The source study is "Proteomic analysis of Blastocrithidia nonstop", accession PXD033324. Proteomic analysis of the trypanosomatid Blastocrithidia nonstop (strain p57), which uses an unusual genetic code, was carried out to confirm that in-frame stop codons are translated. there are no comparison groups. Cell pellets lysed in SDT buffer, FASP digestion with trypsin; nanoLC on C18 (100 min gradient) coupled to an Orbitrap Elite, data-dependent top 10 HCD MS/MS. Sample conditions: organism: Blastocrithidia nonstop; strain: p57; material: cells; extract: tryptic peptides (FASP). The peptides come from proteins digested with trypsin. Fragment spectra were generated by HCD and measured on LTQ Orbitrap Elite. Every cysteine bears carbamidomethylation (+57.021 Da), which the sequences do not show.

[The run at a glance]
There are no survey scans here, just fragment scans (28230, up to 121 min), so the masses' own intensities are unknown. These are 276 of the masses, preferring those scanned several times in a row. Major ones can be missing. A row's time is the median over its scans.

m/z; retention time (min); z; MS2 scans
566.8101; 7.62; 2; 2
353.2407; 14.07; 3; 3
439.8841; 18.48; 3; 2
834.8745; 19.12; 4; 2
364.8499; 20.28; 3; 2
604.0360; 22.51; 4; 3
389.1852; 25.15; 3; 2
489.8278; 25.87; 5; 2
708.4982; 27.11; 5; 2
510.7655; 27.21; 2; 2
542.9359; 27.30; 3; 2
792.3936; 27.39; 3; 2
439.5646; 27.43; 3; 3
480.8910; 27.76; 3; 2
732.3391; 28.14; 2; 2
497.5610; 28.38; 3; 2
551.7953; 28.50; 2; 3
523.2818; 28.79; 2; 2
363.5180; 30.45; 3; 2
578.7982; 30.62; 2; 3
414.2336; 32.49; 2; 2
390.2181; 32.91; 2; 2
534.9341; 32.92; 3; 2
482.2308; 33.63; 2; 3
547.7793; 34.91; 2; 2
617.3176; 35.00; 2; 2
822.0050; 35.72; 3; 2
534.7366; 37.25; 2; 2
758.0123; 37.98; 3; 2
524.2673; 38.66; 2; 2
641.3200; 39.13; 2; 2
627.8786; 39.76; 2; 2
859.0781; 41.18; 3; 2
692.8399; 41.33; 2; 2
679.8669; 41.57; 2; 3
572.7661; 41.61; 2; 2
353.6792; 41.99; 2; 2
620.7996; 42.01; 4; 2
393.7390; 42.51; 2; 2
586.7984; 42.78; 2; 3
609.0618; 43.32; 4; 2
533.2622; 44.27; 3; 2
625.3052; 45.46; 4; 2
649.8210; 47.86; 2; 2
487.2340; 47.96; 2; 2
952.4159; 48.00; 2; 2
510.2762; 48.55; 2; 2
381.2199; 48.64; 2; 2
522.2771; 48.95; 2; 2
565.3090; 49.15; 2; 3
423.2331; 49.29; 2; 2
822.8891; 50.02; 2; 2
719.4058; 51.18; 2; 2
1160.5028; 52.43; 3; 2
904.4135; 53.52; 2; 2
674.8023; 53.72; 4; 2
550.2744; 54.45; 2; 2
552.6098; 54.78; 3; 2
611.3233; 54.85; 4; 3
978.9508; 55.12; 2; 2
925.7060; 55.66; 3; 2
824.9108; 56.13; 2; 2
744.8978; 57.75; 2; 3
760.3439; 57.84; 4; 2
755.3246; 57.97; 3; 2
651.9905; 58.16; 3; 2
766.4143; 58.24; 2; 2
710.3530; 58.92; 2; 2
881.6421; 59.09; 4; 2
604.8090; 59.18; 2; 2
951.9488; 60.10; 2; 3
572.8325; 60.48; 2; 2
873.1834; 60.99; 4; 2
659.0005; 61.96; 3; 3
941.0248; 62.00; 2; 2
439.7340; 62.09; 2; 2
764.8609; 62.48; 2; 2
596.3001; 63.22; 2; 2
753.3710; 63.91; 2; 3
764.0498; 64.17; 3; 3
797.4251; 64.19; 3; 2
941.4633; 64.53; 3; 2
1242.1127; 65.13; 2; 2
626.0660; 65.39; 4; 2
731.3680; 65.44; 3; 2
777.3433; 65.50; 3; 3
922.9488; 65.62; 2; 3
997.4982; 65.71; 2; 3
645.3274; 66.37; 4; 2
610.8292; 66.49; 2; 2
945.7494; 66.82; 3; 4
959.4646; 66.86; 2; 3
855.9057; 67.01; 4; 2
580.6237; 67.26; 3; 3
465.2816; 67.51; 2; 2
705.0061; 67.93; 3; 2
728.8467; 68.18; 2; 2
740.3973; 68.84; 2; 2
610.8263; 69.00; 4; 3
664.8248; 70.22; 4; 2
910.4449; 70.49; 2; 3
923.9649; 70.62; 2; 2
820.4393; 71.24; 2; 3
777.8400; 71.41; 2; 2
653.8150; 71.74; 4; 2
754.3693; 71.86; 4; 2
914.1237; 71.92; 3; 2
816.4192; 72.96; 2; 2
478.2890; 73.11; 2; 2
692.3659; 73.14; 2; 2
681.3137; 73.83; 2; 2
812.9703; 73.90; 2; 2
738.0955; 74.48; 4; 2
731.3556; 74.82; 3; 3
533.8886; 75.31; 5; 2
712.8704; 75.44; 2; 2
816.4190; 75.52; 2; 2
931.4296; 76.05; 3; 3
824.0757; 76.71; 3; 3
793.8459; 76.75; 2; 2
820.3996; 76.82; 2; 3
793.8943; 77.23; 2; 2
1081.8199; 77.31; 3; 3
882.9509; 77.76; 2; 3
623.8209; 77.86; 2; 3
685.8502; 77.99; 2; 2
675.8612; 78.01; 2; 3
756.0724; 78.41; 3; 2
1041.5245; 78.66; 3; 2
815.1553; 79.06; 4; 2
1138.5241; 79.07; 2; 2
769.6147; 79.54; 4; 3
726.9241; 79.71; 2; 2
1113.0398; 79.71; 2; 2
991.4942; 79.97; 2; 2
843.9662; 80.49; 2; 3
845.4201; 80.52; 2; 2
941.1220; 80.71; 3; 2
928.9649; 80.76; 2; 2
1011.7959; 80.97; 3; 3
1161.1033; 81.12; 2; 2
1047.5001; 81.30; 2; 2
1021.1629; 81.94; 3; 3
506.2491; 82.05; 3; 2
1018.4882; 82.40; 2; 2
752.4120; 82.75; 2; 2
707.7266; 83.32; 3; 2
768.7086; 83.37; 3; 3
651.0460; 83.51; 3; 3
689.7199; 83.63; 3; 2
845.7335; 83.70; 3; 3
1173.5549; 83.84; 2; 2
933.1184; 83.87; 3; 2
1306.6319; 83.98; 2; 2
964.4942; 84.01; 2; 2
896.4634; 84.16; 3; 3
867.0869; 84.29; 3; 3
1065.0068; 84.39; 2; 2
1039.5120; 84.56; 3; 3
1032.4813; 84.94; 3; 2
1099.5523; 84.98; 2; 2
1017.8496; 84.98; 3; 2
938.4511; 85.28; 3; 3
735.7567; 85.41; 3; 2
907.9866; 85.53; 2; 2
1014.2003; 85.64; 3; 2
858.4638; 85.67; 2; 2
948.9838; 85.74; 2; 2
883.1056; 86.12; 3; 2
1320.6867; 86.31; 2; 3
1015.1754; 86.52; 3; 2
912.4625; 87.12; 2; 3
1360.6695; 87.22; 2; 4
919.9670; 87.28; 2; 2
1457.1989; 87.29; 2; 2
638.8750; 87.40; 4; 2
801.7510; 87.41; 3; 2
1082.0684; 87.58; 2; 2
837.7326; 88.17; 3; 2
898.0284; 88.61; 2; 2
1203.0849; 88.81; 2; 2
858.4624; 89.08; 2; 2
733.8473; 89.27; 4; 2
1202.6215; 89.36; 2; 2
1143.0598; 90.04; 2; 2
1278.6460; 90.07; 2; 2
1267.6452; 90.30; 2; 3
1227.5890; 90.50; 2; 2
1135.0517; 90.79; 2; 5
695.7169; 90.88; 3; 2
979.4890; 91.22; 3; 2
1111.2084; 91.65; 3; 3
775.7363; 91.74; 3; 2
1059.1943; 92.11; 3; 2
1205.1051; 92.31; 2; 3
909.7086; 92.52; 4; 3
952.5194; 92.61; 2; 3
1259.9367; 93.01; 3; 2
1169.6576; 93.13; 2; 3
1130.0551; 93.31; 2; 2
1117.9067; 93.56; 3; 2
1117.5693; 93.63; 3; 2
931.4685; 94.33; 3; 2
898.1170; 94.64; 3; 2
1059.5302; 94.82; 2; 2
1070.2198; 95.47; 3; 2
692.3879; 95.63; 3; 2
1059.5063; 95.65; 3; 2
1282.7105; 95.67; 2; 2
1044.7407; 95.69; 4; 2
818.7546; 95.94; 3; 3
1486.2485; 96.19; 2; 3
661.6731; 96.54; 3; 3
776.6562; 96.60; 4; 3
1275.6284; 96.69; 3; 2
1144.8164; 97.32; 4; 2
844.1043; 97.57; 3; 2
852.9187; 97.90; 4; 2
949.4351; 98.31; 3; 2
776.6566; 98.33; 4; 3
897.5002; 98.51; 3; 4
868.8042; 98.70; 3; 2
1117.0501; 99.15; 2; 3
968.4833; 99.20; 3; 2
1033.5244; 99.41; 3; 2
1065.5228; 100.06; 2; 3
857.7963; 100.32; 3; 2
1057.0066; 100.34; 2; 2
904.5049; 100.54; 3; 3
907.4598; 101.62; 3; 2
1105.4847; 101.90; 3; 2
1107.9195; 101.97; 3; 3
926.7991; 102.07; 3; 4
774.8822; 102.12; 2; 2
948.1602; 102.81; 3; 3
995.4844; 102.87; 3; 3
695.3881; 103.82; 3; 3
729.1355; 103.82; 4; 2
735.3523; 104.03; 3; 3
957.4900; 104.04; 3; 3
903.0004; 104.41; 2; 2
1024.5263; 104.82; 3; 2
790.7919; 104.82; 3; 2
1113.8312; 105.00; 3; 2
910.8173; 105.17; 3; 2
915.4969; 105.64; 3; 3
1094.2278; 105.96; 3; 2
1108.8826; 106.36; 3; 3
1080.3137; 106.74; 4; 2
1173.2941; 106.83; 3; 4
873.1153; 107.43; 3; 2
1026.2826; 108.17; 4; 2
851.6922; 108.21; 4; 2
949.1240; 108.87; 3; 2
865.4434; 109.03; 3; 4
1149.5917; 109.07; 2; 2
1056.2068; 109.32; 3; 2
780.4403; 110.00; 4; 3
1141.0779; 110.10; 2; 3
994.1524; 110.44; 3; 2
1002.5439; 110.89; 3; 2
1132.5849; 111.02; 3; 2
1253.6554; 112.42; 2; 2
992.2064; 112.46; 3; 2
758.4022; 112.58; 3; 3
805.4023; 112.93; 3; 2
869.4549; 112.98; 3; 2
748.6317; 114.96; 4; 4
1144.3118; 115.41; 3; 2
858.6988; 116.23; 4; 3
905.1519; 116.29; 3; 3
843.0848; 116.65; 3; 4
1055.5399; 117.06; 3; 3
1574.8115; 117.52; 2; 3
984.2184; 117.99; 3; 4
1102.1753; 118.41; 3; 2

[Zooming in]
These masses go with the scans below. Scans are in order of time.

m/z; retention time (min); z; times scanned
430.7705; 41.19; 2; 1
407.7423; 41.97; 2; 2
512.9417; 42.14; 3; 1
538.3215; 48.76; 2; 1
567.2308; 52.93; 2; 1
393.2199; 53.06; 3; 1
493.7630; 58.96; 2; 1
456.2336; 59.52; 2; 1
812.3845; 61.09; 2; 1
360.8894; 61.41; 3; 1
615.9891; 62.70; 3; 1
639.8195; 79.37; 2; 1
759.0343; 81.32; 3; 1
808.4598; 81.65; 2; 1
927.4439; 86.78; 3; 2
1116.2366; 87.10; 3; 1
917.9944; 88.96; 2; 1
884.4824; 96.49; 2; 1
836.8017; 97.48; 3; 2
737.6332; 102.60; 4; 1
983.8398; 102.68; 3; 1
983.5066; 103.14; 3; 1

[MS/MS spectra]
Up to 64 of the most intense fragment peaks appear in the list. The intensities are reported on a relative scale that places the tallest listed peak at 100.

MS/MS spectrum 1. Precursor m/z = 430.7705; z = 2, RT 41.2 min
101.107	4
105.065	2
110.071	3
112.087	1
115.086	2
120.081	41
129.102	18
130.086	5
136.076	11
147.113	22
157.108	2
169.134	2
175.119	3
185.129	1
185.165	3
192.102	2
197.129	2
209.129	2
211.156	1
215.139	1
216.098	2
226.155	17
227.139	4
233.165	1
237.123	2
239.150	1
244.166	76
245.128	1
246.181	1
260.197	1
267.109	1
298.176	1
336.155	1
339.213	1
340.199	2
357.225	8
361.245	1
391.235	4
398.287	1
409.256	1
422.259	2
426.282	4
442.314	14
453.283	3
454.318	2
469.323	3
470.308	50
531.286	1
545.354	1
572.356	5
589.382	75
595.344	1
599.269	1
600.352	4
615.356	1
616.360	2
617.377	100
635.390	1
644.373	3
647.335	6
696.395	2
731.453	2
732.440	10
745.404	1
Shortlist:
- RVTLFPK, good, 95%
Peak identities:
101.107	4	K immonium
105.065	2	?
110.071	3	?
112.087	1	R-17 immonium
115.086	2	?
120.081	41	F immonium
129.102	18	y1-18
130.086	5	y1-17
136.076	11	?
147.113	22	y1
157.108	2	?
169.134	2	?
175.119	3	?
185.129	1	?
185.165	3	?
192.102	2	?
197.129	2	int. TL-18
209.129	2	?
211.156	1	?
215.139	1	int. TL
216.098	2	?
226.155	17	y2-18
227.139	4	y2-17
233.165	1	?
237.123	2	?
239.150	1	b2-17
244.166	76	y2
245.128	1	int. FP
246.181	1	?
260.197	1	?
267.109	1	?
298.176	1	?
336.155	1	?
339.213	1	b3-18
340.199	2	b3-17
357.225	8	b3
361.245	1	?
391.235	4	y3
398.287	1	?
409.256	1	?
422.259	2	precursor-17^2
426.282	4	?
442.314	14	a4
453.283	3	b4-17
454.318	2	?
469.323	3	?
470.308	50	b4
531.286	1	?
545.354	1	?
572.356	5	?
589.382	75	a5
595.344	1	?
599.269	1	?
600.352	4	b5-17
615.356	1	?
616.360	2	?
617.377	100	b5
635.390	1	?
644.373	3	?
647.335	6	?
696.395	2	?
731.453	2	?
732.440	10	?
745.404	1	?

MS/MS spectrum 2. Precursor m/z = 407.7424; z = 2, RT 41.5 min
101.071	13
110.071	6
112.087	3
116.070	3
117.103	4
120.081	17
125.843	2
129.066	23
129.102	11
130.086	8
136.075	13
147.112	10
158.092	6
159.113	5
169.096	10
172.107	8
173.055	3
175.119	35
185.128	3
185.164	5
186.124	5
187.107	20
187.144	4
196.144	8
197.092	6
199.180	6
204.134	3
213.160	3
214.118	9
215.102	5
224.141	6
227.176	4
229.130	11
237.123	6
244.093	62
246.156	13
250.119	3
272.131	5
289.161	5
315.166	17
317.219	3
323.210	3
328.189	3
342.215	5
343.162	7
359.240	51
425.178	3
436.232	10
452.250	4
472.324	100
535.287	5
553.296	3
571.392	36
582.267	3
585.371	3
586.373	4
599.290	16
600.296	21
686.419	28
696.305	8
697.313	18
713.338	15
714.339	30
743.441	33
Shortlist:
- AGDVIIAR, firm, 99%
Peak identities:
101.071	13	a2
110.071	6	?
112.087	3	R-17 immonium
116.070	3	?
117.103	4	?
120.081	17	?
125.843	2	?
129.066	23	b2
129.102	11	?
130.086	8	?
136.075	13	?
147.112	10	?
158.092	6	y1-17
159.113	5	?
169.096	10	?
172.107	8	?
173.055	3	int. GD
175.119	35	y1
185.128	3	int. IA
185.164	5	int. VI-28
186.124	5	?
187.107	20	int. DV-28
187.144	4	?
196.144	8	?
197.092	6	?
199.180	6	int. II-28
204.134	3	?
213.160	3	int. VI
214.118	9	?
215.102	5	int. DV
224.141	6	?
227.176	4	int. II
229.130	11	y2-17
237.123	6	?
244.093	62	b3
246.156	13	y2
250.119	3	?
272.131	5	?
289.161	5	?
315.166	17	a4
317.219	3	?
323.210	3	?
328.189	3	int. DVI
342.215	5	y3-17
343.162	7	b4
359.240	51	y3
425.178	3	?
436.232	10	?
452.250	4	?
472.324	100	y4
535.287	5	?
553.296	3	?
571.392	36	y5
582.267	3	?
585.371	3	?
586.373	4	?
599.290	16	?
600.296	21	?
686.419	28	y6
696.305	8	?
697.313	18	?
713.338	15	?
714.339	30	?
743.441	33	y7

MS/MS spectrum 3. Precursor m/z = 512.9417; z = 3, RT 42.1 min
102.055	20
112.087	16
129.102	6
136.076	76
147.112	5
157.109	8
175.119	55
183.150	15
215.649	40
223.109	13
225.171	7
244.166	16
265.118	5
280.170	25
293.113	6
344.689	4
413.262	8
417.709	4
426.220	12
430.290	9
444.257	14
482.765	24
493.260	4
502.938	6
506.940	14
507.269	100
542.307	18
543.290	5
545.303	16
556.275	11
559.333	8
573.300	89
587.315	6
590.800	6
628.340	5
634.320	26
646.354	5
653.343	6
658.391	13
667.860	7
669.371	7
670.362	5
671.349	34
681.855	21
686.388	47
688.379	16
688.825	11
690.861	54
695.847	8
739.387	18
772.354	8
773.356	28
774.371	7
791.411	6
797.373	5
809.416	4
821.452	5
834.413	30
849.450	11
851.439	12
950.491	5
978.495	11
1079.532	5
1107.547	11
Shortlist:
- RISSEIYEEVRR, firm, 99%
Peak identities:
102.055	20	E immonium
112.087	16	R-17 immonium
129.102	6	?
136.076	76	Y immonium
147.112	5	?
157.109	8	y1-18
175.119	55	y1
183.150	15	?
215.649	40	y3^2
223.109	13	?
225.171	7	?
244.166	16	?
265.118	5	int. YE-28
280.170	25	y4^2
293.113	6	int. YE
344.689	4	y5^2
413.262	8	y3-17
417.709	4	y6-17^2
426.220	12	y6^2
430.290	9	y3
444.257	14	b4
482.765	24	y7^2
493.260	4	?
502.938	6	?
506.940	14	precursor-18^3
507.269	100	precursor-17^3
542.307	18	y4-17
543.290	5	?
545.303	16	a5
556.275	11	b5-17
559.333	8	y4
573.300	89	b5
587.315	6	?
590.800	6	y9^2
628.340	5	?
634.320	26	y10^2
646.354	5	?
653.343	6	?
658.391	13	a6
667.860	7	?
669.371	7	?
670.362	5	y5-18
671.349	34	y5-17
681.855	21	b11^2
686.388	47	b6
688.379	16	y5
688.825	11	?
690.861	54	y11^2
695.847	8	?
739.387	18	?
772.354	8	?
773.356	28	?
774.371	7	?
791.411	6	?
797.373	5	?
809.416	4	?
821.452	5	a7
834.413	30	y6-17
849.450	11	b7
851.439	12	y6
950.491	5	a8
978.495	11	b8
1079.532	5	a9
1107.547	11	b9

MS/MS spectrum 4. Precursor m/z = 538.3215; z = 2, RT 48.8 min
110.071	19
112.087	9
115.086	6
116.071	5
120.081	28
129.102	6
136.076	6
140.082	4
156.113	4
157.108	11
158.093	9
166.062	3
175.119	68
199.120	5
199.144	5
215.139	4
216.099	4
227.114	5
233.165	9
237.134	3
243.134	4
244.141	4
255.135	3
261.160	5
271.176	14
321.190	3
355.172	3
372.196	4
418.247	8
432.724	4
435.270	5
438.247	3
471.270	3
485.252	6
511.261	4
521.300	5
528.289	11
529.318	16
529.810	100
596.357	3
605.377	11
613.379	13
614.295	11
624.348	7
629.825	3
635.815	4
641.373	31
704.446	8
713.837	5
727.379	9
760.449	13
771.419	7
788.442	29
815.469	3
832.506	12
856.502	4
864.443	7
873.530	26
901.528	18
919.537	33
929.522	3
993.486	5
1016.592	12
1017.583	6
Shortlist:
- RSQVGIFLR, firm, 99%
Peak identities:
110.071	19	?
112.087	9	R-17 immonium
115.086	6	?
116.071	5	?
120.081	28	F immonium
129.102	6	?
136.076	6	?
140.082	4	?
156.113	4	?
157.108	11	y1-18
158.093	9	y1-17
166.062	3	?
175.119	68	y1
199.120	5	?
199.144	5	?
215.139	4	?
216.099	4	int. SQ
227.114	5	b2-17
233.165	9	int. IF-28
237.134	3	?
243.134	4	?
244.141	4	b2
255.135	3	?
261.160	5	int. IF
271.176	14	y2-17
321.190	3	b6^2
355.172	3	b3-17
372.196	4	b3
418.247	8	y3-17
432.724	4	?
435.270	5	y3
438.247	3	?
471.270	3	b4
485.252	6	?
511.261	4	b5-17
521.300	5	?
528.289	11	b5
529.318	16	precursor-18^2
529.810	100	precursor-17^2
596.357	3	?
605.377	11	y5
613.379	13	a6
614.295	11	?
624.348	7	b6-17
629.825	3	?
635.815	4	?
641.373	31	b6
704.446	8	y6
713.837	5	?
727.379	9	?
760.449	13	a7
771.419	7	b7-17
788.442	29	b7
815.469	3	?
832.506	12	y7
856.502	4	?
864.443	7	?
873.530	26	a8
901.528	18	b8
919.537	33	y8
929.522	3	?
993.486	5	?
1016.592	12	?
1017.583	6	?

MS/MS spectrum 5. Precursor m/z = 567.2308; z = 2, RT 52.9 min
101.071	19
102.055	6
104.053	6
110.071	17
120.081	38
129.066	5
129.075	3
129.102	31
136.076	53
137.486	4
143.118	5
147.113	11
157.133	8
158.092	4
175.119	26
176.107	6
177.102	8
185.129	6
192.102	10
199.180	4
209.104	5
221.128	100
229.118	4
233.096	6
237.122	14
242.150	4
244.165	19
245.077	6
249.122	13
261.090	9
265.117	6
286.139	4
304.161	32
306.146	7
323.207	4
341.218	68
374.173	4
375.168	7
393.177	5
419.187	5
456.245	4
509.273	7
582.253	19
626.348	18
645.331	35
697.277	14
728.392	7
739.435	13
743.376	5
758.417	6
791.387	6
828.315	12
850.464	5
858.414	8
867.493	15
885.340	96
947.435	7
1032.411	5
Shortlist:
- TFGMDYDER, firm, 99%
Peak identities:
101.071	19	?
102.055	6	E immonium
104.053	6	M immonium
110.071	17	?
120.081	38	F immonium
129.066	5	?
129.075	3	?
129.102	31	?
136.076	53	Y immonium
137.486	4	?
143.118	5	?
147.113	11	?
157.133	8	?
158.092	4	y1-17
175.119	26	y1
176.107	6	?
177.102	8	?
185.129	6	?
192.102	10	?
199.180	4	?
209.104	5	?
221.128	100	a2
229.118	4	?
233.096	6	?
237.122	14	?
242.150	4	?
244.165	19	?
245.077	6	int. DE
249.122	13	b2
261.090	9	?
265.117	6	?
286.139	4	?
304.161	32	y2
306.146	7	b3
323.207	4	?
341.218	68	?
374.173	4	?
375.168	7	?
393.177	5	?
419.187	5	y3
456.245	4	?
509.273	7	?
582.253	19	y4
626.348	18	?
645.331	35	?
697.277	14	y5
728.392	7	?
739.435	13	?
743.376	5	?
758.417	6	?
791.387	6	?
828.315	12	y6
850.464	5	?
858.414	8	?
867.493	15	?
885.340	96	y7
947.435	7	?
1032.411	5	y8

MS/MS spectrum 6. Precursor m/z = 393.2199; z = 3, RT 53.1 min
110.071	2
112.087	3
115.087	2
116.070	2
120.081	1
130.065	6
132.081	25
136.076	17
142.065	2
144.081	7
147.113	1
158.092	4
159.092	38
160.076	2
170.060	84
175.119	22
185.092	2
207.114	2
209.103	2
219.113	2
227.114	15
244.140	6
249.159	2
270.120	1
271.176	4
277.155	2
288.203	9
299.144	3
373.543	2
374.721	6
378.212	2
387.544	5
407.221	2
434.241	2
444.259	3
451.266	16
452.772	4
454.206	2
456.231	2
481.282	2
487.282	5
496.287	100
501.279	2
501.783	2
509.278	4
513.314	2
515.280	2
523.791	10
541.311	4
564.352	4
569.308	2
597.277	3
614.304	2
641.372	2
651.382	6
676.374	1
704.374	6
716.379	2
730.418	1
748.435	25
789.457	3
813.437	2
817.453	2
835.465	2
Shortlist:
- WSRPSLYLR, firm, 99%
Peak identities:
110.071	2	?
112.087	3	R-17 immonium
115.087	2	?
116.070	2	?
120.081	1	?
130.065	6	?
132.081	25	?
136.076	17	Y immonium
142.065	2	?
144.081	7	?
147.113	1	?
158.092	4	y1-17
159.092	38	W immonium
160.076	2	?
170.060	84	?
175.119	22	y1
185.092	2	int. PS
207.114	2	?
209.103	2	?
219.113	2	?
227.114	15	?
244.140	6	int. SR
249.159	2	int. LY-28
270.120	1	?
271.176	4	y2-17
277.155	2	int. LY
288.203	9	y2
299.144	3	b5-17^2
373.543	2	?
374.721	6	y6^2
378.212	2	?
387.544	5	precursor-17^3
407.221	2	?
434.241	2	y3-17
444.259	3	y7-17^2
451.266	16	y3
452.772	4	y7^2
454.206	2	?
456.231	2	?
481.282	2	?
487.282	5	y8-18^2
496.287	100	y8^2
501.279	2	?
501.783	2	?
509.278	4	?
513.314	2	?
515.280	2	?
523.791	10	?
541.311	4	?
564.352	4	y4
569.308	2	?
597.277	3	b5-17
614.304	2	b5
641.372	2	?
651.382	6	y5
676.374	1	?
704.374	6	?
716.379	2	?
730.418	1	y6-18
748.435	25	y6
789.457	3	?
813.437	2	?
817.453	2	?
835.465	2	?

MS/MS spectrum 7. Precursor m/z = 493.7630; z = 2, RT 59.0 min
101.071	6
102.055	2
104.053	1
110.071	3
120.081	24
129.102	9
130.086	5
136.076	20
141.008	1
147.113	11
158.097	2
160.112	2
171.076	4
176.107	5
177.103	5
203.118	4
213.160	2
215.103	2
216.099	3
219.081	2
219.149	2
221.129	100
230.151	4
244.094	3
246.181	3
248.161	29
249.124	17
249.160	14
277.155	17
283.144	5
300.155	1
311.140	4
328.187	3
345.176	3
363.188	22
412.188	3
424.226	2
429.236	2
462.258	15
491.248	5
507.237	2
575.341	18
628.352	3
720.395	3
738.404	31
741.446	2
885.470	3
Shortlist:
- TFYLVDTK, firm, 99%
Peak identities:
101.071	6	?
102.055	2	?
104.053	1	?
110.071	3	?
120.081	24	F immonium
129.102	9	y1-18
130.086	5	y1-17
136.076	20	Y immonium
141.008	1	?
147.113	11	y1
158.097	2	?
160.112	2	?
171.076	4	?
176.107	5	?
177.103	5	?
203.118	4	?
213.160	2	int. LV
215.103	2	int. VD
216.099	3	?
219.081	2	?
219.149	2	?
221.129	100	a2
230.151	4	y2-18
244.094	3	?
246.181	3	?
248.161	29	y2
249.124	17	b2
249.160	14	int. YL-28
277.155	17	int. YL
283.144	5	int. FY-28
300.155	1	?
311.140	4	int. FY
328.187	3	int. LVD
345.176	3	y3-18
363.188	22	y3
412.188	3	b3
424.226	2	int. FYL
429.236	2	int. LVDT
462.258	15	y4
491.248	5	int. YLVD
507.237	2	?
575.341	18	y5
628.352	3	?
720.395	3	y6-18
738.404	31	y6
741.446	2	?
885.470	3	y7

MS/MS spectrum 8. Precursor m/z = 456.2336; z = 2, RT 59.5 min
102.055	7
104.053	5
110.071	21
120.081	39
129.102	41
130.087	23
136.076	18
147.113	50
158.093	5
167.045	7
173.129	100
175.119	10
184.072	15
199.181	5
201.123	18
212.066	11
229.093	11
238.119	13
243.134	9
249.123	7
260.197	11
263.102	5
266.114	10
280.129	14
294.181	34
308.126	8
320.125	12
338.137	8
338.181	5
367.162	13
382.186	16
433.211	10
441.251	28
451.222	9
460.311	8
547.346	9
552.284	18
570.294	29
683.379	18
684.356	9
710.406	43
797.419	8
Shortlist:
- NNLEFFK, firm, 98%
Peak identities:
102.055	7	E immonium
104.053	5	?
110.071	21	?
120.081	39	F immonium
129.102	41	y1-18
130.087	23	y1-17
136.076	18	?
147.113	50	y1
158.093	5	?
167.045	7	?
173.129	100	?
175.119	10	?
184.072	15	?
199.181	5	?
201.123	18	?
212.066	11	b2-17
229.093	11	b2
238.119	13	?
243.134	9	?
249.123	7	?
260.197	11	?
263.102	5	?
266.114	10	?
280.129	14	?
294.181	34	y2
308.126	8	?
320.125	12	?
338.137	8	?
338.181	5	?
367.162	13	?
382.186	16	?
433.211	10	?
441.251	28	y3
451.222	9	?
460.311	8	?
547.346	9	?
552.284	18	y4-18
570.294	29	y4
683.379	18	y5
684.356	9	?
710.406	43	?
797.419	8	y6

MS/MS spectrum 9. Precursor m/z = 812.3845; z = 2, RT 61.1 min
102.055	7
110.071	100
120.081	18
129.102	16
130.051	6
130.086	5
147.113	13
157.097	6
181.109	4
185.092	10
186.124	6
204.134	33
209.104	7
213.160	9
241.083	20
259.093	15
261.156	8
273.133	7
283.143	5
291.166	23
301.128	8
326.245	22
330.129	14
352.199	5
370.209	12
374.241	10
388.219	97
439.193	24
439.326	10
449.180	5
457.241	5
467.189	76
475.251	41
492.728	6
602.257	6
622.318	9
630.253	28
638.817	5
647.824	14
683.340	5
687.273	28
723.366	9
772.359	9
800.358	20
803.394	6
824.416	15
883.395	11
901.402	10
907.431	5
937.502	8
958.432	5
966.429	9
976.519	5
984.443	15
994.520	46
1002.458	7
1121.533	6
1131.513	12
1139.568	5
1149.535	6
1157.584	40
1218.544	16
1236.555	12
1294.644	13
Shortlist:
- (+42.01)-SEAHYGLTTFSPSGK, firm, 99%
Peak identities:
102.055	7	a1
110.071	100	H immonium
120.081	18	F immonium
129.102	16	y1-18
130.051	6	b1
130.086	5	y1-17
147.113	13	y1
157.097	6	int. SP-28
181.109	4	int. AH-28
185.092	10	int. SP
186.124	6	y2-18
204.134	33	y2
209.104	7	int. AH
213.160	9	?
241.083	20	b2-18
259.093	15	b2
261.156	8	?
273.133	7	int. HY-28
283.143	5	?
291.166	23	y3
301.128	8	int. HY
326.245	22	?
330.129	14	b3
352.199	5	?
370.209	12	y4-18
374.241	10	?
388.219	97	y4
439.193	24	a4
439.326	10	?
449.180	5	b4-18
457.241	5	y5-18
467.189	76	b4
475.251	41	y5
492.728	6	b9-18^2
602.257	6	a5
622.318	9	y6
630.253	28	b5
638.817	5	y12-18^2
647.824	14	y12^2
683.340	5	y13^2
687.273	28	b6
723.366	9	y7
772.359	9	a7
800.358	20	b7
803.394	6	?
824.416	15	y8
883.395	11	b8-18
901.402	10	b8
907.431	5	?
937.502	8	y9
958.432	5	?
966.429	9	?
976.519	5	y10-18
984.443	15	b9-18
994.520	46	y10
1002.458	7	b9
1121.533	6	?
1131.513	12	b10-18
1139.568	5	y11-18
1149.535	6	?
1157.584	40	y11
1218.544	16	b11-18
1236.555	12	b11
1294.644	13	y12

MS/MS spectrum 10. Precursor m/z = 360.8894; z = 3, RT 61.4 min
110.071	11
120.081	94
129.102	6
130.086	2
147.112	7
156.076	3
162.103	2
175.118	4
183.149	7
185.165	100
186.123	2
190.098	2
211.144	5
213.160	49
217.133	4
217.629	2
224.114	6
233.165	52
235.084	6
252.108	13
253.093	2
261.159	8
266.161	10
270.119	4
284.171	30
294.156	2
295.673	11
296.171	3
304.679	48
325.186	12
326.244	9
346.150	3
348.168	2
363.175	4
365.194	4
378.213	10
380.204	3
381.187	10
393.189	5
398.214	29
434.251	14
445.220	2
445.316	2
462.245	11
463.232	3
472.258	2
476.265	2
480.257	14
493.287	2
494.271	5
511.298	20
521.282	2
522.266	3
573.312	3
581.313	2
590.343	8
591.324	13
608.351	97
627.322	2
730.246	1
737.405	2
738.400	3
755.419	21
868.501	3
Shortlist:
- LVLFPLNHK, firm, 99%
Peak identities:
110.071	11	H immonium
120.081	94	F immonium
129.102	6	y1-18
130.086	2	y1-17
147.112	7	y1
156.076	3	?
162.103	2	?
175.118	4	?
183.149	7	int. PL-28
185.165	100	a2
186.123	2	?
190.098	2	?
211.144	5	int. PL
213.160	49	b2
217.133	4	?
217.629	2	?
224.114	6	int. NH-28
233.165	52	int. LF-28
235.084	6	?
252.108	13	int. NH
253.093	2	?
261.159	8	int. LF
266.161	10	y2-18
270.119	4	?
284.171	30	y2
294.156	2	?
295.673	11	?
296.171	3	?
304.679	48	y5^2
325.186	12	int. PLN
326.244	9	b3
346.150	3	?
348.168	2	?
363.175	4	?
365.194	4	int. LNH
378.213	10	y6^2
380.204	3	y3-18
381.187	10	y3-17
393.189	5	?
398.214	29	y3
434.251	14	?
445.220	2	?
445.316	2	?
462.245	11	int. PLNH
463.232	3	?
472.258	2	int. FPLN
476.265	2	?
480.257	14	?
493.287	2	y4-18
494.271	5	y4-17
511.298	20	y4
521.282	2	?
522.266	3	?
573.312	3	?
581.313	2	?
590.343	8	?
591.324	13	y5-17
608.351	97	y5
627.322	2	?
730.246	1	?
737.405	2	?
738.400	3	y6-17
755.419	21	y6
868.501	3	y7

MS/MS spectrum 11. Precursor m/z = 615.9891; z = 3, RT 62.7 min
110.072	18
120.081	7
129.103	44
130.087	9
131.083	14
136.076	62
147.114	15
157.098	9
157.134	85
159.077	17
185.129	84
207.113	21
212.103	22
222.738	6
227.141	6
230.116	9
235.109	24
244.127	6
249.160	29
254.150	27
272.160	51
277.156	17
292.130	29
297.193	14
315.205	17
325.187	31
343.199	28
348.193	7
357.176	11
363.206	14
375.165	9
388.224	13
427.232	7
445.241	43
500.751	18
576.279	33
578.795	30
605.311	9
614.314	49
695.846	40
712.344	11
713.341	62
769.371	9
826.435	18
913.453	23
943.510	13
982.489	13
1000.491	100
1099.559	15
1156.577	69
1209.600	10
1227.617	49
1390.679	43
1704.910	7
Shortlist:
- LASAIYAGVSSIHMGPGSK, firm, 99%
Peak identities:
110.072	18	H immonium
120.081	7	?
129.103	44	y1-18
130.087	9	y1-17
131.083	14	int. AS-28
136.076	62	Y immonium
147.114	15	y1
157.098	9	int. GV
157.134	85	a2
159.077	17	int. AS
185.129	84	b2
207.113	21	int. YA-28
212.103	22	int. GPG
222.738	6	?
227.141	6	?
230.116	9	int. ASA
235.109	24	int. YA
244.127	6	int. GVS
249.160	29	int. IY-28
254.150	27	b3-18
272.160	51	b3
277.156	17	int. IY
292.130	29	int. YAG
297.193	14	?
315.205	17	a4
325.187	31	b4-18
343.199	28	b4
348.193	7	int. AIY
357.176	11	y7^2
363.206	14	?
375.165	9	?
388.224	13	y4
427.232	7	y5-18
445.241	43	y5
500.751	18	y10^2
576.279	33	y6
578.795	30	y12^2
605.311	9	y13-18^2
614.314	49	y13^2
695.846	40	y14^2
712.344	11	?
713.341	62	y7
769.371	9	?
826.435	18	y8
913.453	23	y9
943.510	13	?
982.489	13	y10-18
1000.491	100	y10
1099.559	15	y11
1156.577	69	y12
1209.600	10	y13-18
1227.617	49	y13
1390.679	43	y14
1704.910	7	?

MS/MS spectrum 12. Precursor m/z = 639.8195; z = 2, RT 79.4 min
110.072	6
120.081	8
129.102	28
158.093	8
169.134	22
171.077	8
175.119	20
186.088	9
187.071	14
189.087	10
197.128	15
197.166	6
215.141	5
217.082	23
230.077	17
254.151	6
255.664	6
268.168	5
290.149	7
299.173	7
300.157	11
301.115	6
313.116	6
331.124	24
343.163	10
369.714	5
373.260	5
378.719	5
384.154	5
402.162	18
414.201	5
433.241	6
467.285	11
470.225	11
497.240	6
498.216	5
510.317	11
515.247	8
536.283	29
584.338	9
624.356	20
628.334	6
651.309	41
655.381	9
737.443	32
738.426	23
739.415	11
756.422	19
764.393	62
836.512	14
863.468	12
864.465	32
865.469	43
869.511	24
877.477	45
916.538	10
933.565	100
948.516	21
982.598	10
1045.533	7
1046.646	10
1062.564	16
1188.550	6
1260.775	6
Shortlist:
- TDNALLDFVDR, firm, 99%
Peak identities:
110.072	6	?
120.081	8	F immonium
129.102	28	?
158.093	8	y1-17
169.134	22	?
171.077	8	?
175.119	20	y1
186.088	9	?
187.071	14	?
189.087	10	a2
197.128	15	?
197.166	6	?
215.141	5	?
217.082	23	b2
230.077	17	?
254.151	6	?
255.664	6	?
268.168	5	?
290.149	7	y2
299.173	7	int. NAL
300.157	11	?
301.115	6	int. DNA
313.116	6	b3-18
331.124	24	b3
343.163	10	?
369.714	5	?
373.260	5	?
378.719	5	?
384.154	5	b4-18
402.162	18	b4
414.201	5	int. DNAL
433.241	6	?
467.285	11	?
470.225	11	?
497.240	6	b5-18
498.216	5	b5-17
510.317	11	?
515.247	8	b5
536.283	29	y4
584.338	9	?
624.356	20	?
628.334	6	b6
651.309	41	y5
655.381	9	?
737.443	32	?
738.426	23	?
739.415	11	?
756.422	19	?
764.393	62	y6
836.512	14	?
863.468	12	?
864.465	32	?
865.469	43	?
869.511	24	?
877.477	45	y7
916.538	10	?
933.565	100	?
948.516	21	y8
982.598	10	?
1045.533	7	y9-17
1046.646	10	?
1062.564	16	y9
1188.550	6	?
1260.775	6	?

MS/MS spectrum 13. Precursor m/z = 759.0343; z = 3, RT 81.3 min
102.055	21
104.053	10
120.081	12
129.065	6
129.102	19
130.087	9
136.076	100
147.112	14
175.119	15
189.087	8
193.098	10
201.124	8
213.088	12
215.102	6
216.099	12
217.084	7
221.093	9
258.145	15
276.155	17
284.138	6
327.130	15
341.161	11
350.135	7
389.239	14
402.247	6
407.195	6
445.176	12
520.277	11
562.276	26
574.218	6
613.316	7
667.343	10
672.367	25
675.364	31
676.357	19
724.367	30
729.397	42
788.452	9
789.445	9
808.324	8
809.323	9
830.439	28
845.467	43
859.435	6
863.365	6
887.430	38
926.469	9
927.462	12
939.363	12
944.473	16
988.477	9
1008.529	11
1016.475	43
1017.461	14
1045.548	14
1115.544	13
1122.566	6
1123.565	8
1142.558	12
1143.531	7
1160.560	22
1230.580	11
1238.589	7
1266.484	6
Shortlist:
- KYDLFGYEVDTNTAPWVEK, firm, 99%
Peak identities:
102.055	21	E immonium
104.053	10	?
120.081	12	F immonium
129.065	6	?
129.102	19	y1-18
130.087	9	y1-17
136.076	100	Y immonium
147.112	14	y1
175.119	15	?
189.087	8	int. DT-28
193.098	10	int. GY-28
201.124	8	?
213.088	12	?
215.102	6	int. VD
216.099	12	int. TN
217.084	7	int. DT
221.093	9	int. GY
258.145	15	y2-18
276.155	17	y2
284.138	6	int. PW
327.130	15	?
341.161	11	?
350.135	7	int. GYE
389.239	14	?
402.247	6	?
407.195	6	b3
445.176	12	?
520.277	11	b4
562.276	26	?
574.218	6	?
613.316	7	?
667.343	10	b5
672.367	25	?
675.364	31	?
676.357	19	?
724.367	30	b6
729.397	42	y6
788.452	9	?
789.445	9	?
808.324	8	?
809.323	9	?
830.439	28	y7
845.467	43	?
859.435	6	a7
863.365	6	?
887.430	38	b7
926.469	9	y8-18
927.462	12	y8-17
939.363	12	?
944.473	16	y8
988.477	9	a8
1008.529	11	?
1016.475	43	b8
1017.461	14	?
1045.548	14	y9
1115.544	13	b9
1122.566	6	?
1123.565	8	?
1142.558	12	y10-18
1143.531	7	y10-17
1160.560	22	y10
1230.580	11	b10
1238.589	7	?
1266.484	6	?

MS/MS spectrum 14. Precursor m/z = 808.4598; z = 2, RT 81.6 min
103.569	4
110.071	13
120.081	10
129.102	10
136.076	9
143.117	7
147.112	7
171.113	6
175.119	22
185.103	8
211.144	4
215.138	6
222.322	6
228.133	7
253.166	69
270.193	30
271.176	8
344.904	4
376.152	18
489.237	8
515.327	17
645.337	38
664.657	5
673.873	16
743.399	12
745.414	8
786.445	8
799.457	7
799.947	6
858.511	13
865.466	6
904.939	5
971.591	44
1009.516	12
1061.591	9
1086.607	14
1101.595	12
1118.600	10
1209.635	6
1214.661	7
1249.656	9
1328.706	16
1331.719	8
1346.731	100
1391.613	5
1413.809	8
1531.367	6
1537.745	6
Shortlist:
- LRPYDIITELNLR, firm, 99%
Peak identities:
103.569	4	?
110.071	13	?
120.081	10	?
129.102	10	?
136.076	9	Y immonium
143.117	7	?
147.112	7	?
171.113	6	?
175.119	22	y1
185.103	8	?
211.144	4	?
215.138	6	int. IT
222.322	6	?
228.133	7	int. LN
253.166	69	b2-17
270.193	30	b2
271.176	8	y2-17
344.904	4	?
376.152	18	int. PYD
489.237	8	int. PYDI
515.327	17	y4
645.337	38	b5
664.657	5	?
673.873	16	y11^2
743.399	12	y12-17^2
745.414	8	y6
786.445	8	?
799.457	7	precursor-18^2
799.947	6	precursor-17^2
858.511	13	y7
865.466	6	?
904.939	5	?
971.591	44	y8
1009.516	12	?
1061.591	9	?
1086.607	14	y9
1101.595	12	b9
1118.600	10	?
1209.635	6	?
1214.661	7	b10
1249.656	9	y10
1328.706	16	b11
1331.719	8	?
1346.731	100	y11
1391.613	5	?
1413.809	8	?
1531.367	6	?
1537.745	6	?

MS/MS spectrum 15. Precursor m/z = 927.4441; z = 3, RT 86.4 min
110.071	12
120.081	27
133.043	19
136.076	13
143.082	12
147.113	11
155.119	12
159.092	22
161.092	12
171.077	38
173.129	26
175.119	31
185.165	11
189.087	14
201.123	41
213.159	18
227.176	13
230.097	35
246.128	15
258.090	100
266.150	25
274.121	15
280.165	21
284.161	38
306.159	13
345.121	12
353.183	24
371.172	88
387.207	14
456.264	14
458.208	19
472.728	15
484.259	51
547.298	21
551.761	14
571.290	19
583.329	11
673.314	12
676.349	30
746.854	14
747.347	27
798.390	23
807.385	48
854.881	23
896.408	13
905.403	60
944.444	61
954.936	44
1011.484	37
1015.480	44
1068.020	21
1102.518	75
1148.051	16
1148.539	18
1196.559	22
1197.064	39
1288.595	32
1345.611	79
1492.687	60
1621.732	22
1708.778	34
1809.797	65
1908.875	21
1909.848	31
Shortlist:
- LSTSPCILVTSEFGWSAHMEQIMR, firm, 99%
Peak identities:
110.071	12	H immonium
120.081	27	F immonium
133.043	19	C(cam) immonium
136.076	13	?
143.082	12	?
147.113	11	?
155.119	12	?
159.092	22	W immonium
161.092	12	int. ST-28
171.077	38	int. ST-18
173.129	26	a2
175.119	31	y1
185.165	11	int. LV-28
189.087	14	int. ST
201.123	41	b2
213.159	18	int. LV
227.176	13	int. IL
230.097	35	int. PC-28
246.128	15	int. CI-28
258.090	100	int. PC
266.150	25	?
274.121	15	int. CI
280.165	21	?
284.161	38	b3-18
306.159	13	y2
345.121	12	int. SPC
353.183	24	?
371.172	88	int. PCI
387.207	14	int. CIL
456.264	14	?
458.208	19	int. SPCI
472.728	15	y7^2
484.259	51	int. PCIL
547.298	21	y4
551.761	14	y9^2
571.290	19	?
583.329	11	int. PCILV
673.314	12	y11^2
676.349	30	y5
746.854	14	y12^2
747.347	27	?
798.390	23	?
807.385	48	y6
854.881	23	y14^2
896.408	13	y15-18^2
905.403	60	y15^2
944.444	61	y7
954.936	44	y16^2
1011.484	37	y17^2
1015.480	44	y8
1068.020	21	y18^2
1102.518	75	y9
1148.051	16	y19^2
1148.539	18	?
1196.559	22	y20^2
1197.064	39	y20^2 M+1
1288.595	32	y10
1345.611	79	y11
1492.687	60	y12
1621.732	22	y13
1708.778	34	y14
1809.797	65	y15
1908.875	21	y16
1909.848	31	?

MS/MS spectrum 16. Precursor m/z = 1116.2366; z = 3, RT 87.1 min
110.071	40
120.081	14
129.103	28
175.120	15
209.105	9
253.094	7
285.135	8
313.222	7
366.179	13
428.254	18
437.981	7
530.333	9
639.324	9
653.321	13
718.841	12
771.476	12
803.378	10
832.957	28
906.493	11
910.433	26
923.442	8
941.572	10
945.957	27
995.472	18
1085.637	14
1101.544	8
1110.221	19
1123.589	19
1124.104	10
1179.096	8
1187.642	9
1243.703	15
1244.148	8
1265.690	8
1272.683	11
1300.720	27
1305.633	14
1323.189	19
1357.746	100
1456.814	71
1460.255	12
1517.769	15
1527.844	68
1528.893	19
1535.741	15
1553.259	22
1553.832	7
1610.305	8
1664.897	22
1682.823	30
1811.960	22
Shortlist:
- KLADNCTGLQGFMVFHAVGGGTGSGLGALLLER, firm, 99%
Peak identities:
110.071	40	H immonium
120.081	14	F immonium
129.103	28	?
175.120	15	y1
209.105	9	int. HA
253.094	7	?
285.135	8	int. FH
313.222	7	b3
366.179	13	?
428.254	18	b4
437.981	7	?
530.333	9	y4
639.324	9	?
653.321	13	b12^2
718.841	12	b13^2
771.476	12	y7
803.378	10	b7
832.957	28	y18^2
906.493	11	y19^2
910.433	26	b16^2
923.442	8	?
941.572	10	y9
945.957	27	b17^2
995.472	18	b18^2
1085.637	14	y11
1101.544	8	b10
1110.221	19	precursor-18^3
1123.589	19	y23^2
1124.104	10	?
1179.096	8	y24-17^2
1187.642	9	y24^2
1243.703	15	y13
1244.148	8	y25^2
1265.690	8	?
1272.683	11	y26^2
1300.720	27	y14
1305.633	14	b12
1323.189	19	y27^2
1357.746	100	y15
1456.814	71	y16
1460.255	12	y29^2
1517.769	15	y30^2
1527.844	68	y17
1528.893	19	?
1535.741	15	b14
1553.259	22	y31^2
1553.832	7	?
1610.305	8	?
1664.897	22	y18
1682.823	30	b15
1811.960	22	y19

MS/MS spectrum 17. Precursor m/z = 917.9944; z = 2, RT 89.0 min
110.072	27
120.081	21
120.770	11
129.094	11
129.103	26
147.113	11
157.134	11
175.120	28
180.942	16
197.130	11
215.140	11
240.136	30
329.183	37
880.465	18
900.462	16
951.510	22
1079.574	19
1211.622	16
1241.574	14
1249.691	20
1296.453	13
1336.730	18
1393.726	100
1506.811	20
Shortlist:
- GTVAIGSGLQAWAFSLTR, good, 90%
Peak identities:
110.072	27	?
120.081	21	F immonium
120.770	11	?
129.094	11	?
129.103	26	?
147.113	11	?
157.134	11	?
175.120	28	y1
180.942	16	?
197.130	11	int. LT-18
215.140	11	int. LT
240.136	30	b3-18
329.183	37	b4
880.465	18	y7
900.462	16	?
951.510	22	y8
1079.574	19	y9
1211.622	16	?
1241.574	14	?
1249.691	20	?
1296.453	13	?
1336.730	18	?
1393.726	100	y13
1506.811	20	y14

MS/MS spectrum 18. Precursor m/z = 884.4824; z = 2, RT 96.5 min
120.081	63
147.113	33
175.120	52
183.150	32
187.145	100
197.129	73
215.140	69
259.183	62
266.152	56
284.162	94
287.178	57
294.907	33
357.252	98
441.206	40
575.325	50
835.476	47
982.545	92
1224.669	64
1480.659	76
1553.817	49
Shortlist:
- ITSLEEIFLFSMPIK, firm, 99%
Peak identities:
120.081	63	F immonium
147.113	33	y1
175.120	52	?
183.150	32	?
187.145	100	a2
197.129	73	b2-18
215.140	69	b2
259.183	62	?
266.152	56	?
284.162	94	b3-18
287.178	57	?
294.907	33	?
357.252	98	y3
441.206	40	?
575.325	50	y5
835.476	47	y7
982.545	92	y8
1224.669	64	y10
1480.659	76	?
1553.817	49	?

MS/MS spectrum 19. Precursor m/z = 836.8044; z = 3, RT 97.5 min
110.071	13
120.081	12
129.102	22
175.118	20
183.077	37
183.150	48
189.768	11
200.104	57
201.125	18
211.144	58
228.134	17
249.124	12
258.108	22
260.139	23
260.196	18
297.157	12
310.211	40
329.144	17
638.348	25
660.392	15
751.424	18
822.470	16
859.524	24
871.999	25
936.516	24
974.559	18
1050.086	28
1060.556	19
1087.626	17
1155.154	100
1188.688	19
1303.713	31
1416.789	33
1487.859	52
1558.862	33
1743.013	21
Shortlist:
- AQPLVQEALAALDTLDKASIAELK, firm, 99%
Peak identities:
110.071	13	?
120.081	12	?
129.102	22	y1-18
175.118	20	?
183.077	37	b2-17
183.150	48	int. PL-28
189.768	11	?
200.104	57	b2
201.125	18	int. SI
211.144	58	int. PL
228.134	17	int. VQ
249.124	12	?
258.108	22	int. QE
260.139	23	?
260.196	18	y2
297.157	12	b3
310.211	40	int. PLV
329.144	17	int. QEA
638.348	25	int. PLVQEA
660.392	15	y6
751.424	18	?
822.470	16	?
859.524	24	y8
871.999	25	y17^2
936.516	24	y18^2
974.559	18	y9
1050.086	28	y20^2
1060.556	19	?
1087.626	17	y10
1155.154	100	y22^2
1188.688	19	y11
1303.713	31	y12
1416.789	33	y13
1487.859	52	y14
1558.862	33	y15
1743.013	21	y17

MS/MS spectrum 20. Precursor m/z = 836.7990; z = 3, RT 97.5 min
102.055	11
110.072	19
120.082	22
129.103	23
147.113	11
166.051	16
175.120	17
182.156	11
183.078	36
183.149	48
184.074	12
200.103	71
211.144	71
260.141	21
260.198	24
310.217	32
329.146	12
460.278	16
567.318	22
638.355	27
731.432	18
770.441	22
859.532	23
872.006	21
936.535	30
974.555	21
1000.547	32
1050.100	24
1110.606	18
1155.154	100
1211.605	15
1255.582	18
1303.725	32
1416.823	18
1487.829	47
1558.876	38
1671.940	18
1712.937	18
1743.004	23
Same precursor as scan 19 and at about the same time. The peaks in common include scan 19's y12, y14, y15, y17, y17^2, y18^2, y20^2 and y22^2.
Shortlist:
- AQPLVQEALAALDTLDKASIAELK, firm, 99%
Peak identities:
102.055	11	E immonium
110.072	19	?
120.082	22	?
129.103	23	y1-18
147.113	11	y1
166.051	16	?
175.120	17	?
182.156	11	?
183.078	36	b2-17
183.149	48	int. PL-28
184.074	12	?
200.103	71	b2
211.144	71	int. PL
260.141	21	?
260.198	24	y2
310.217	32	?
329.146	12	int. QEA
460.278	16	y4
567.318	22	int. PLVQE
638.355	27	int. PLVQEA
731.432	18	y7
770.441	22	y22^3
859.532	23	y8
872.006	21	y17^2
936.535	30	y18^2
974.555	21	y9
1000.547	32	y19^2
1050.100	24	y20^2
1110.606	18	?
1155.154	100	y22^2
1211.605	15	?
1255.582	18	?
1303.725	32	y12
1416.823	18	?
1487.829	47	y14
1558.876	38	y15
1671.940	18	y16
1712.937	18	?
1743.004	23	y17

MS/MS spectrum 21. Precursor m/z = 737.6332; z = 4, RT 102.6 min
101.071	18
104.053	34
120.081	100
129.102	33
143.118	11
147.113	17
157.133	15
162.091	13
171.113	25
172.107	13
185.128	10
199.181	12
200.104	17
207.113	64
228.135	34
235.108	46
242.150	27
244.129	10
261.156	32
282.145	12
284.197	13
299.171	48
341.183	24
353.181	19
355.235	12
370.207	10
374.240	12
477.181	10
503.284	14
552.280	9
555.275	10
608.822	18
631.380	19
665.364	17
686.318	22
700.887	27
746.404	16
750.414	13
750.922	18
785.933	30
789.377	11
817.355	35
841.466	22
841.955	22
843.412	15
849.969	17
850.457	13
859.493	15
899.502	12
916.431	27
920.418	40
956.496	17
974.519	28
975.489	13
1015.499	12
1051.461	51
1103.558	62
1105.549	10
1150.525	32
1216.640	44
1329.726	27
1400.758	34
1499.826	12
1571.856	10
Shortlist:
- FSPDKVDMMVVQAVALLEDLDKEINK, firm, 99%
Peak identities:
101.071	18	Q immonium
104.053	34	M immonium
120.081	100	F immonium
129.102	33	y1-18
143.118	11	int. AV-28
147.113	17	y1
157.133	15	int. AL-28
162.091	13	?
171.113	25	int. AV
172.107	13	int. QA-28
185.128	10	int. AL
199.181	12	?
200.104	17	int. QA
207.113	64	a2
228.135	34	int. VQ
235.108	46	b2
242.150	27	int. AVA
244.129	10	y2-17
261.156	32	y2
282.145	12	?
284.197	13	int. VAL
299.171	48	int. VQA
341.183	24	int. PDK
353.181	19	?
355.235	12	int. AVAL
370.207	10	int. QAVA
374.240	12	y3
477.181	10	int. VDMM
503.284	14	y4
552.280	9	y9^2
555.275	10	int. PDKVD
608.822	18	y10^2
631.380	19	y5
665.364	17	y11^2
686.318	22	int. PDKVDM
700.887	27	y12^2
746.404	16	y6
750.414	13	y13^2
750.922	18	y13^2 M+1
785.933	30	y14^2
789.377	11	b7
817.355	35	?
841.466	22	?
841.955	22	?
843.412	15	?
849.969	17	y15^2
850.457	13	?
859.493	15	y7
899.502	12	y16^2
916.431	27	?
920.418	40	b8
956.496	17	y8-18
974.519	28	y8
975.489	13	?
1015.499	12	?
1051.461	51	b9
1103.558	62	y9
1105.549	10	?
1150.525	32	b10
1216.640	44	y10
1329.726	27	y11
1400.758	34	y12
1499.826	12	y13
1571.856	10	?

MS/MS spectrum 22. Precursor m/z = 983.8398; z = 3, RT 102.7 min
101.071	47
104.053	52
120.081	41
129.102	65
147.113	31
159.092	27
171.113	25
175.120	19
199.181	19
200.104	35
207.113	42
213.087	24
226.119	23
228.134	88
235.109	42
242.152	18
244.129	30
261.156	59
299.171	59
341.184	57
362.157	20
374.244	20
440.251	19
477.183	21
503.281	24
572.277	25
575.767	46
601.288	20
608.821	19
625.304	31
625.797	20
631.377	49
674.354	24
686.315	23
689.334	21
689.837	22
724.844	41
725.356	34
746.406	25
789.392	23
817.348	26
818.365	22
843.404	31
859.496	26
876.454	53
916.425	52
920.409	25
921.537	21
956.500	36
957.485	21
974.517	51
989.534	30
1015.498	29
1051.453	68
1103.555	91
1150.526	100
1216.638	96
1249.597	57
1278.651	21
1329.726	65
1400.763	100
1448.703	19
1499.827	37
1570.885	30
Shortlist:
- FSPDKVDMMVVQAVALLEDLDKEINK via the M+2 peak, firm, 99%
Peak identities:
101.071	47	Q immonium
104.053	52	M immonium
120.081	41	F immonium
129.102	65	y1-18
147.113	31	y1
159.092	27	?
171.113	25	int. AV
175.120	19	?
199.181	19	?
200.104	35	int. QA
207.113	42	a2
213.087	24	int. PD
226.119	23	?
228.134	88	int. VQ
235.109	42	b2
242.152	18	int. AVA
244.129	30	y2-17
261.156	59	y2
299.171	59	int. VQA
341.184	57	int. PDK
362.157	20	int. MMV
374.244	20	y3
440.251	19	int. PDKV
477.183	21	int. VDMM
503.281	24	y4
572.277	25	?
575.767	46	b10^2
601.288	20	?
608.821	19	y10^2
625.304	31	b11^2
625.797	20	?
631.377	49	y5
674.354	24	b6
686.315	23	int. PDKVDM
689.334	21	b12^2
689.837	22	b12^2 M+1
724.844	41	b13^2
725.356	34	?
746.406	25	y6
789.392	23	b7
817.348	26	?
818.365	22	?
843.404	31	?
859.496	26	y7
876.454	53	?
916.425	52	?
920.409	25	b8
921.537	21	?
956.500	36	y8-18
957.485	21	y8-17
974.517	51	y8
989.534	30	?
1015.498	29	?
1051.453	68	b9
1103.555	91	y9
1150.526	100	b10
1216.638	96	y10
1249.597	57	b11
1278.651	21	b23-18^2
1329.726	65	y11
1400.763	100	y12
1448.703	19	b13
1499.827	37	y13
1570.885	30	y14

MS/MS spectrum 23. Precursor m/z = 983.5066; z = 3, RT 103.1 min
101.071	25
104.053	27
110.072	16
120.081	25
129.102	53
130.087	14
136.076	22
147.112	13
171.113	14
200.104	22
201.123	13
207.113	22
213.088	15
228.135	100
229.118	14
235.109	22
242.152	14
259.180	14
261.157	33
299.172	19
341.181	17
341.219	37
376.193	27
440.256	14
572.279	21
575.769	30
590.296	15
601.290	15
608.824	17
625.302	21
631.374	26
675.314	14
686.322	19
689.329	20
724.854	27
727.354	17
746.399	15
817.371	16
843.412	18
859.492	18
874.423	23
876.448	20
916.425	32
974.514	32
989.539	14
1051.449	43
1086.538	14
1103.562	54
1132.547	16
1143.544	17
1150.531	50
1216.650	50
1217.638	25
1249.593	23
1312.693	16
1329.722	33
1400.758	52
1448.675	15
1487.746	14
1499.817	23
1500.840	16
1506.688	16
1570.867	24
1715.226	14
Shortlist:
- FSPDKVDMMVVQAVALLEDLDKEINK via the M+1 peak, firm, 99%
Peak identities:
101.071	25	Q immonium
104.053	27	M immonium
110.072	16	?
120.081	25	F immonium
129.102	53	y1-18
130.087	14	y1-17
136.076	22	?
147.112	13	y1
171.113	14	int. AV
200.104	22	int. QA
201.123	13	int. DL-28
207.113	22	a2
213.088	15	int. PD
228.135	100	int. VQ
229.118	14	int. DL
235.109	22	b2
242.152	14	?
259.180	14	?
261.157	33	y2
299.172	19	int. VQA
341.181	17	int. PDK
341.219	37	?
376.193	27	?
440.256	14	?
572.279	21	?
575.769	30	b10^2
590.296	15	?
601.290	15	?
608.824	17	y10^2
625.302	21	b11^2
631.374	26	y5
675.314	14	?
686.322	19	int. PDKVDM
689.329	20	b12^2
724.854	27	b13^2
727.354	17	?
746.399	15	y6
817.371	16	?
843.412	18	?
859.492	18	y7
874.423	23	?
876.448	20	?
916.425	32	?
974.514	32	y8
989.539	14	?
1051.449	43	b9
1086.538	14	y9-17
1103.562	54	y9
1132.547	16	?
1143.544	17	?
1150.531	50	b10
1216.650	50	y10
1217.638	25	?
1249.593	23	b11
1312.693	16	y11-17
1329.722	33	y11
1400.758	52	y12
1448.675	15	b13
1487.746	14	?
1499.817	23	y13
1500.840	16	?
1506.688	16	?
1570.867	24	y14
1715.226	14	?

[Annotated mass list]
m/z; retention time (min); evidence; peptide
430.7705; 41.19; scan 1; RVTLFPK
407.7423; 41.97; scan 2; AGDVIIAR
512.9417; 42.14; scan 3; RISSEIYEEVRR
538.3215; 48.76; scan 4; RSQVGIFLR
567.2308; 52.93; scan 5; TFGMDYDER
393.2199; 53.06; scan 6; WSRPSLYLR
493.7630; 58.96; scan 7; TFYLVDTK
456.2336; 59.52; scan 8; NNLEFFK
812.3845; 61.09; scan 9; (+42.01)-SEAHYGLTTFSPSGK
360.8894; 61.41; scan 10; LVLFPLNHK
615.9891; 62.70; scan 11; LASAIYAGVSSIHMGPGSK
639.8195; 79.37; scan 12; TDNALLDFVDR
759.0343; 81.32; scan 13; KYDLFGYEVDTNTAPWVEK
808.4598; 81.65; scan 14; LRPYDIITELNLR
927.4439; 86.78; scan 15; LSTSPCILVTSEFGWSAHMEQIMR
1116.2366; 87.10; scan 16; KLADNCTGLQGFMVFHAVGGGTGSGLGALLLER
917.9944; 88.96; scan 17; GTVAIGSGLQAWAFSLTR
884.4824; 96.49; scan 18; ITSLEEIFLFSMPIK
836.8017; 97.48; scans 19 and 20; AQPLVQEALAALDTLDKASIAELK
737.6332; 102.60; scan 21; FSPDKVDMMVVQAVALLEDLDKEINK
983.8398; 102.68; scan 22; FSPDKVDMMVVQAVALLEDLDKEINK via the M+2 peak
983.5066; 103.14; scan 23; FSPDKVDMMVVQAVALLEDLDKEINK via the M+1 peak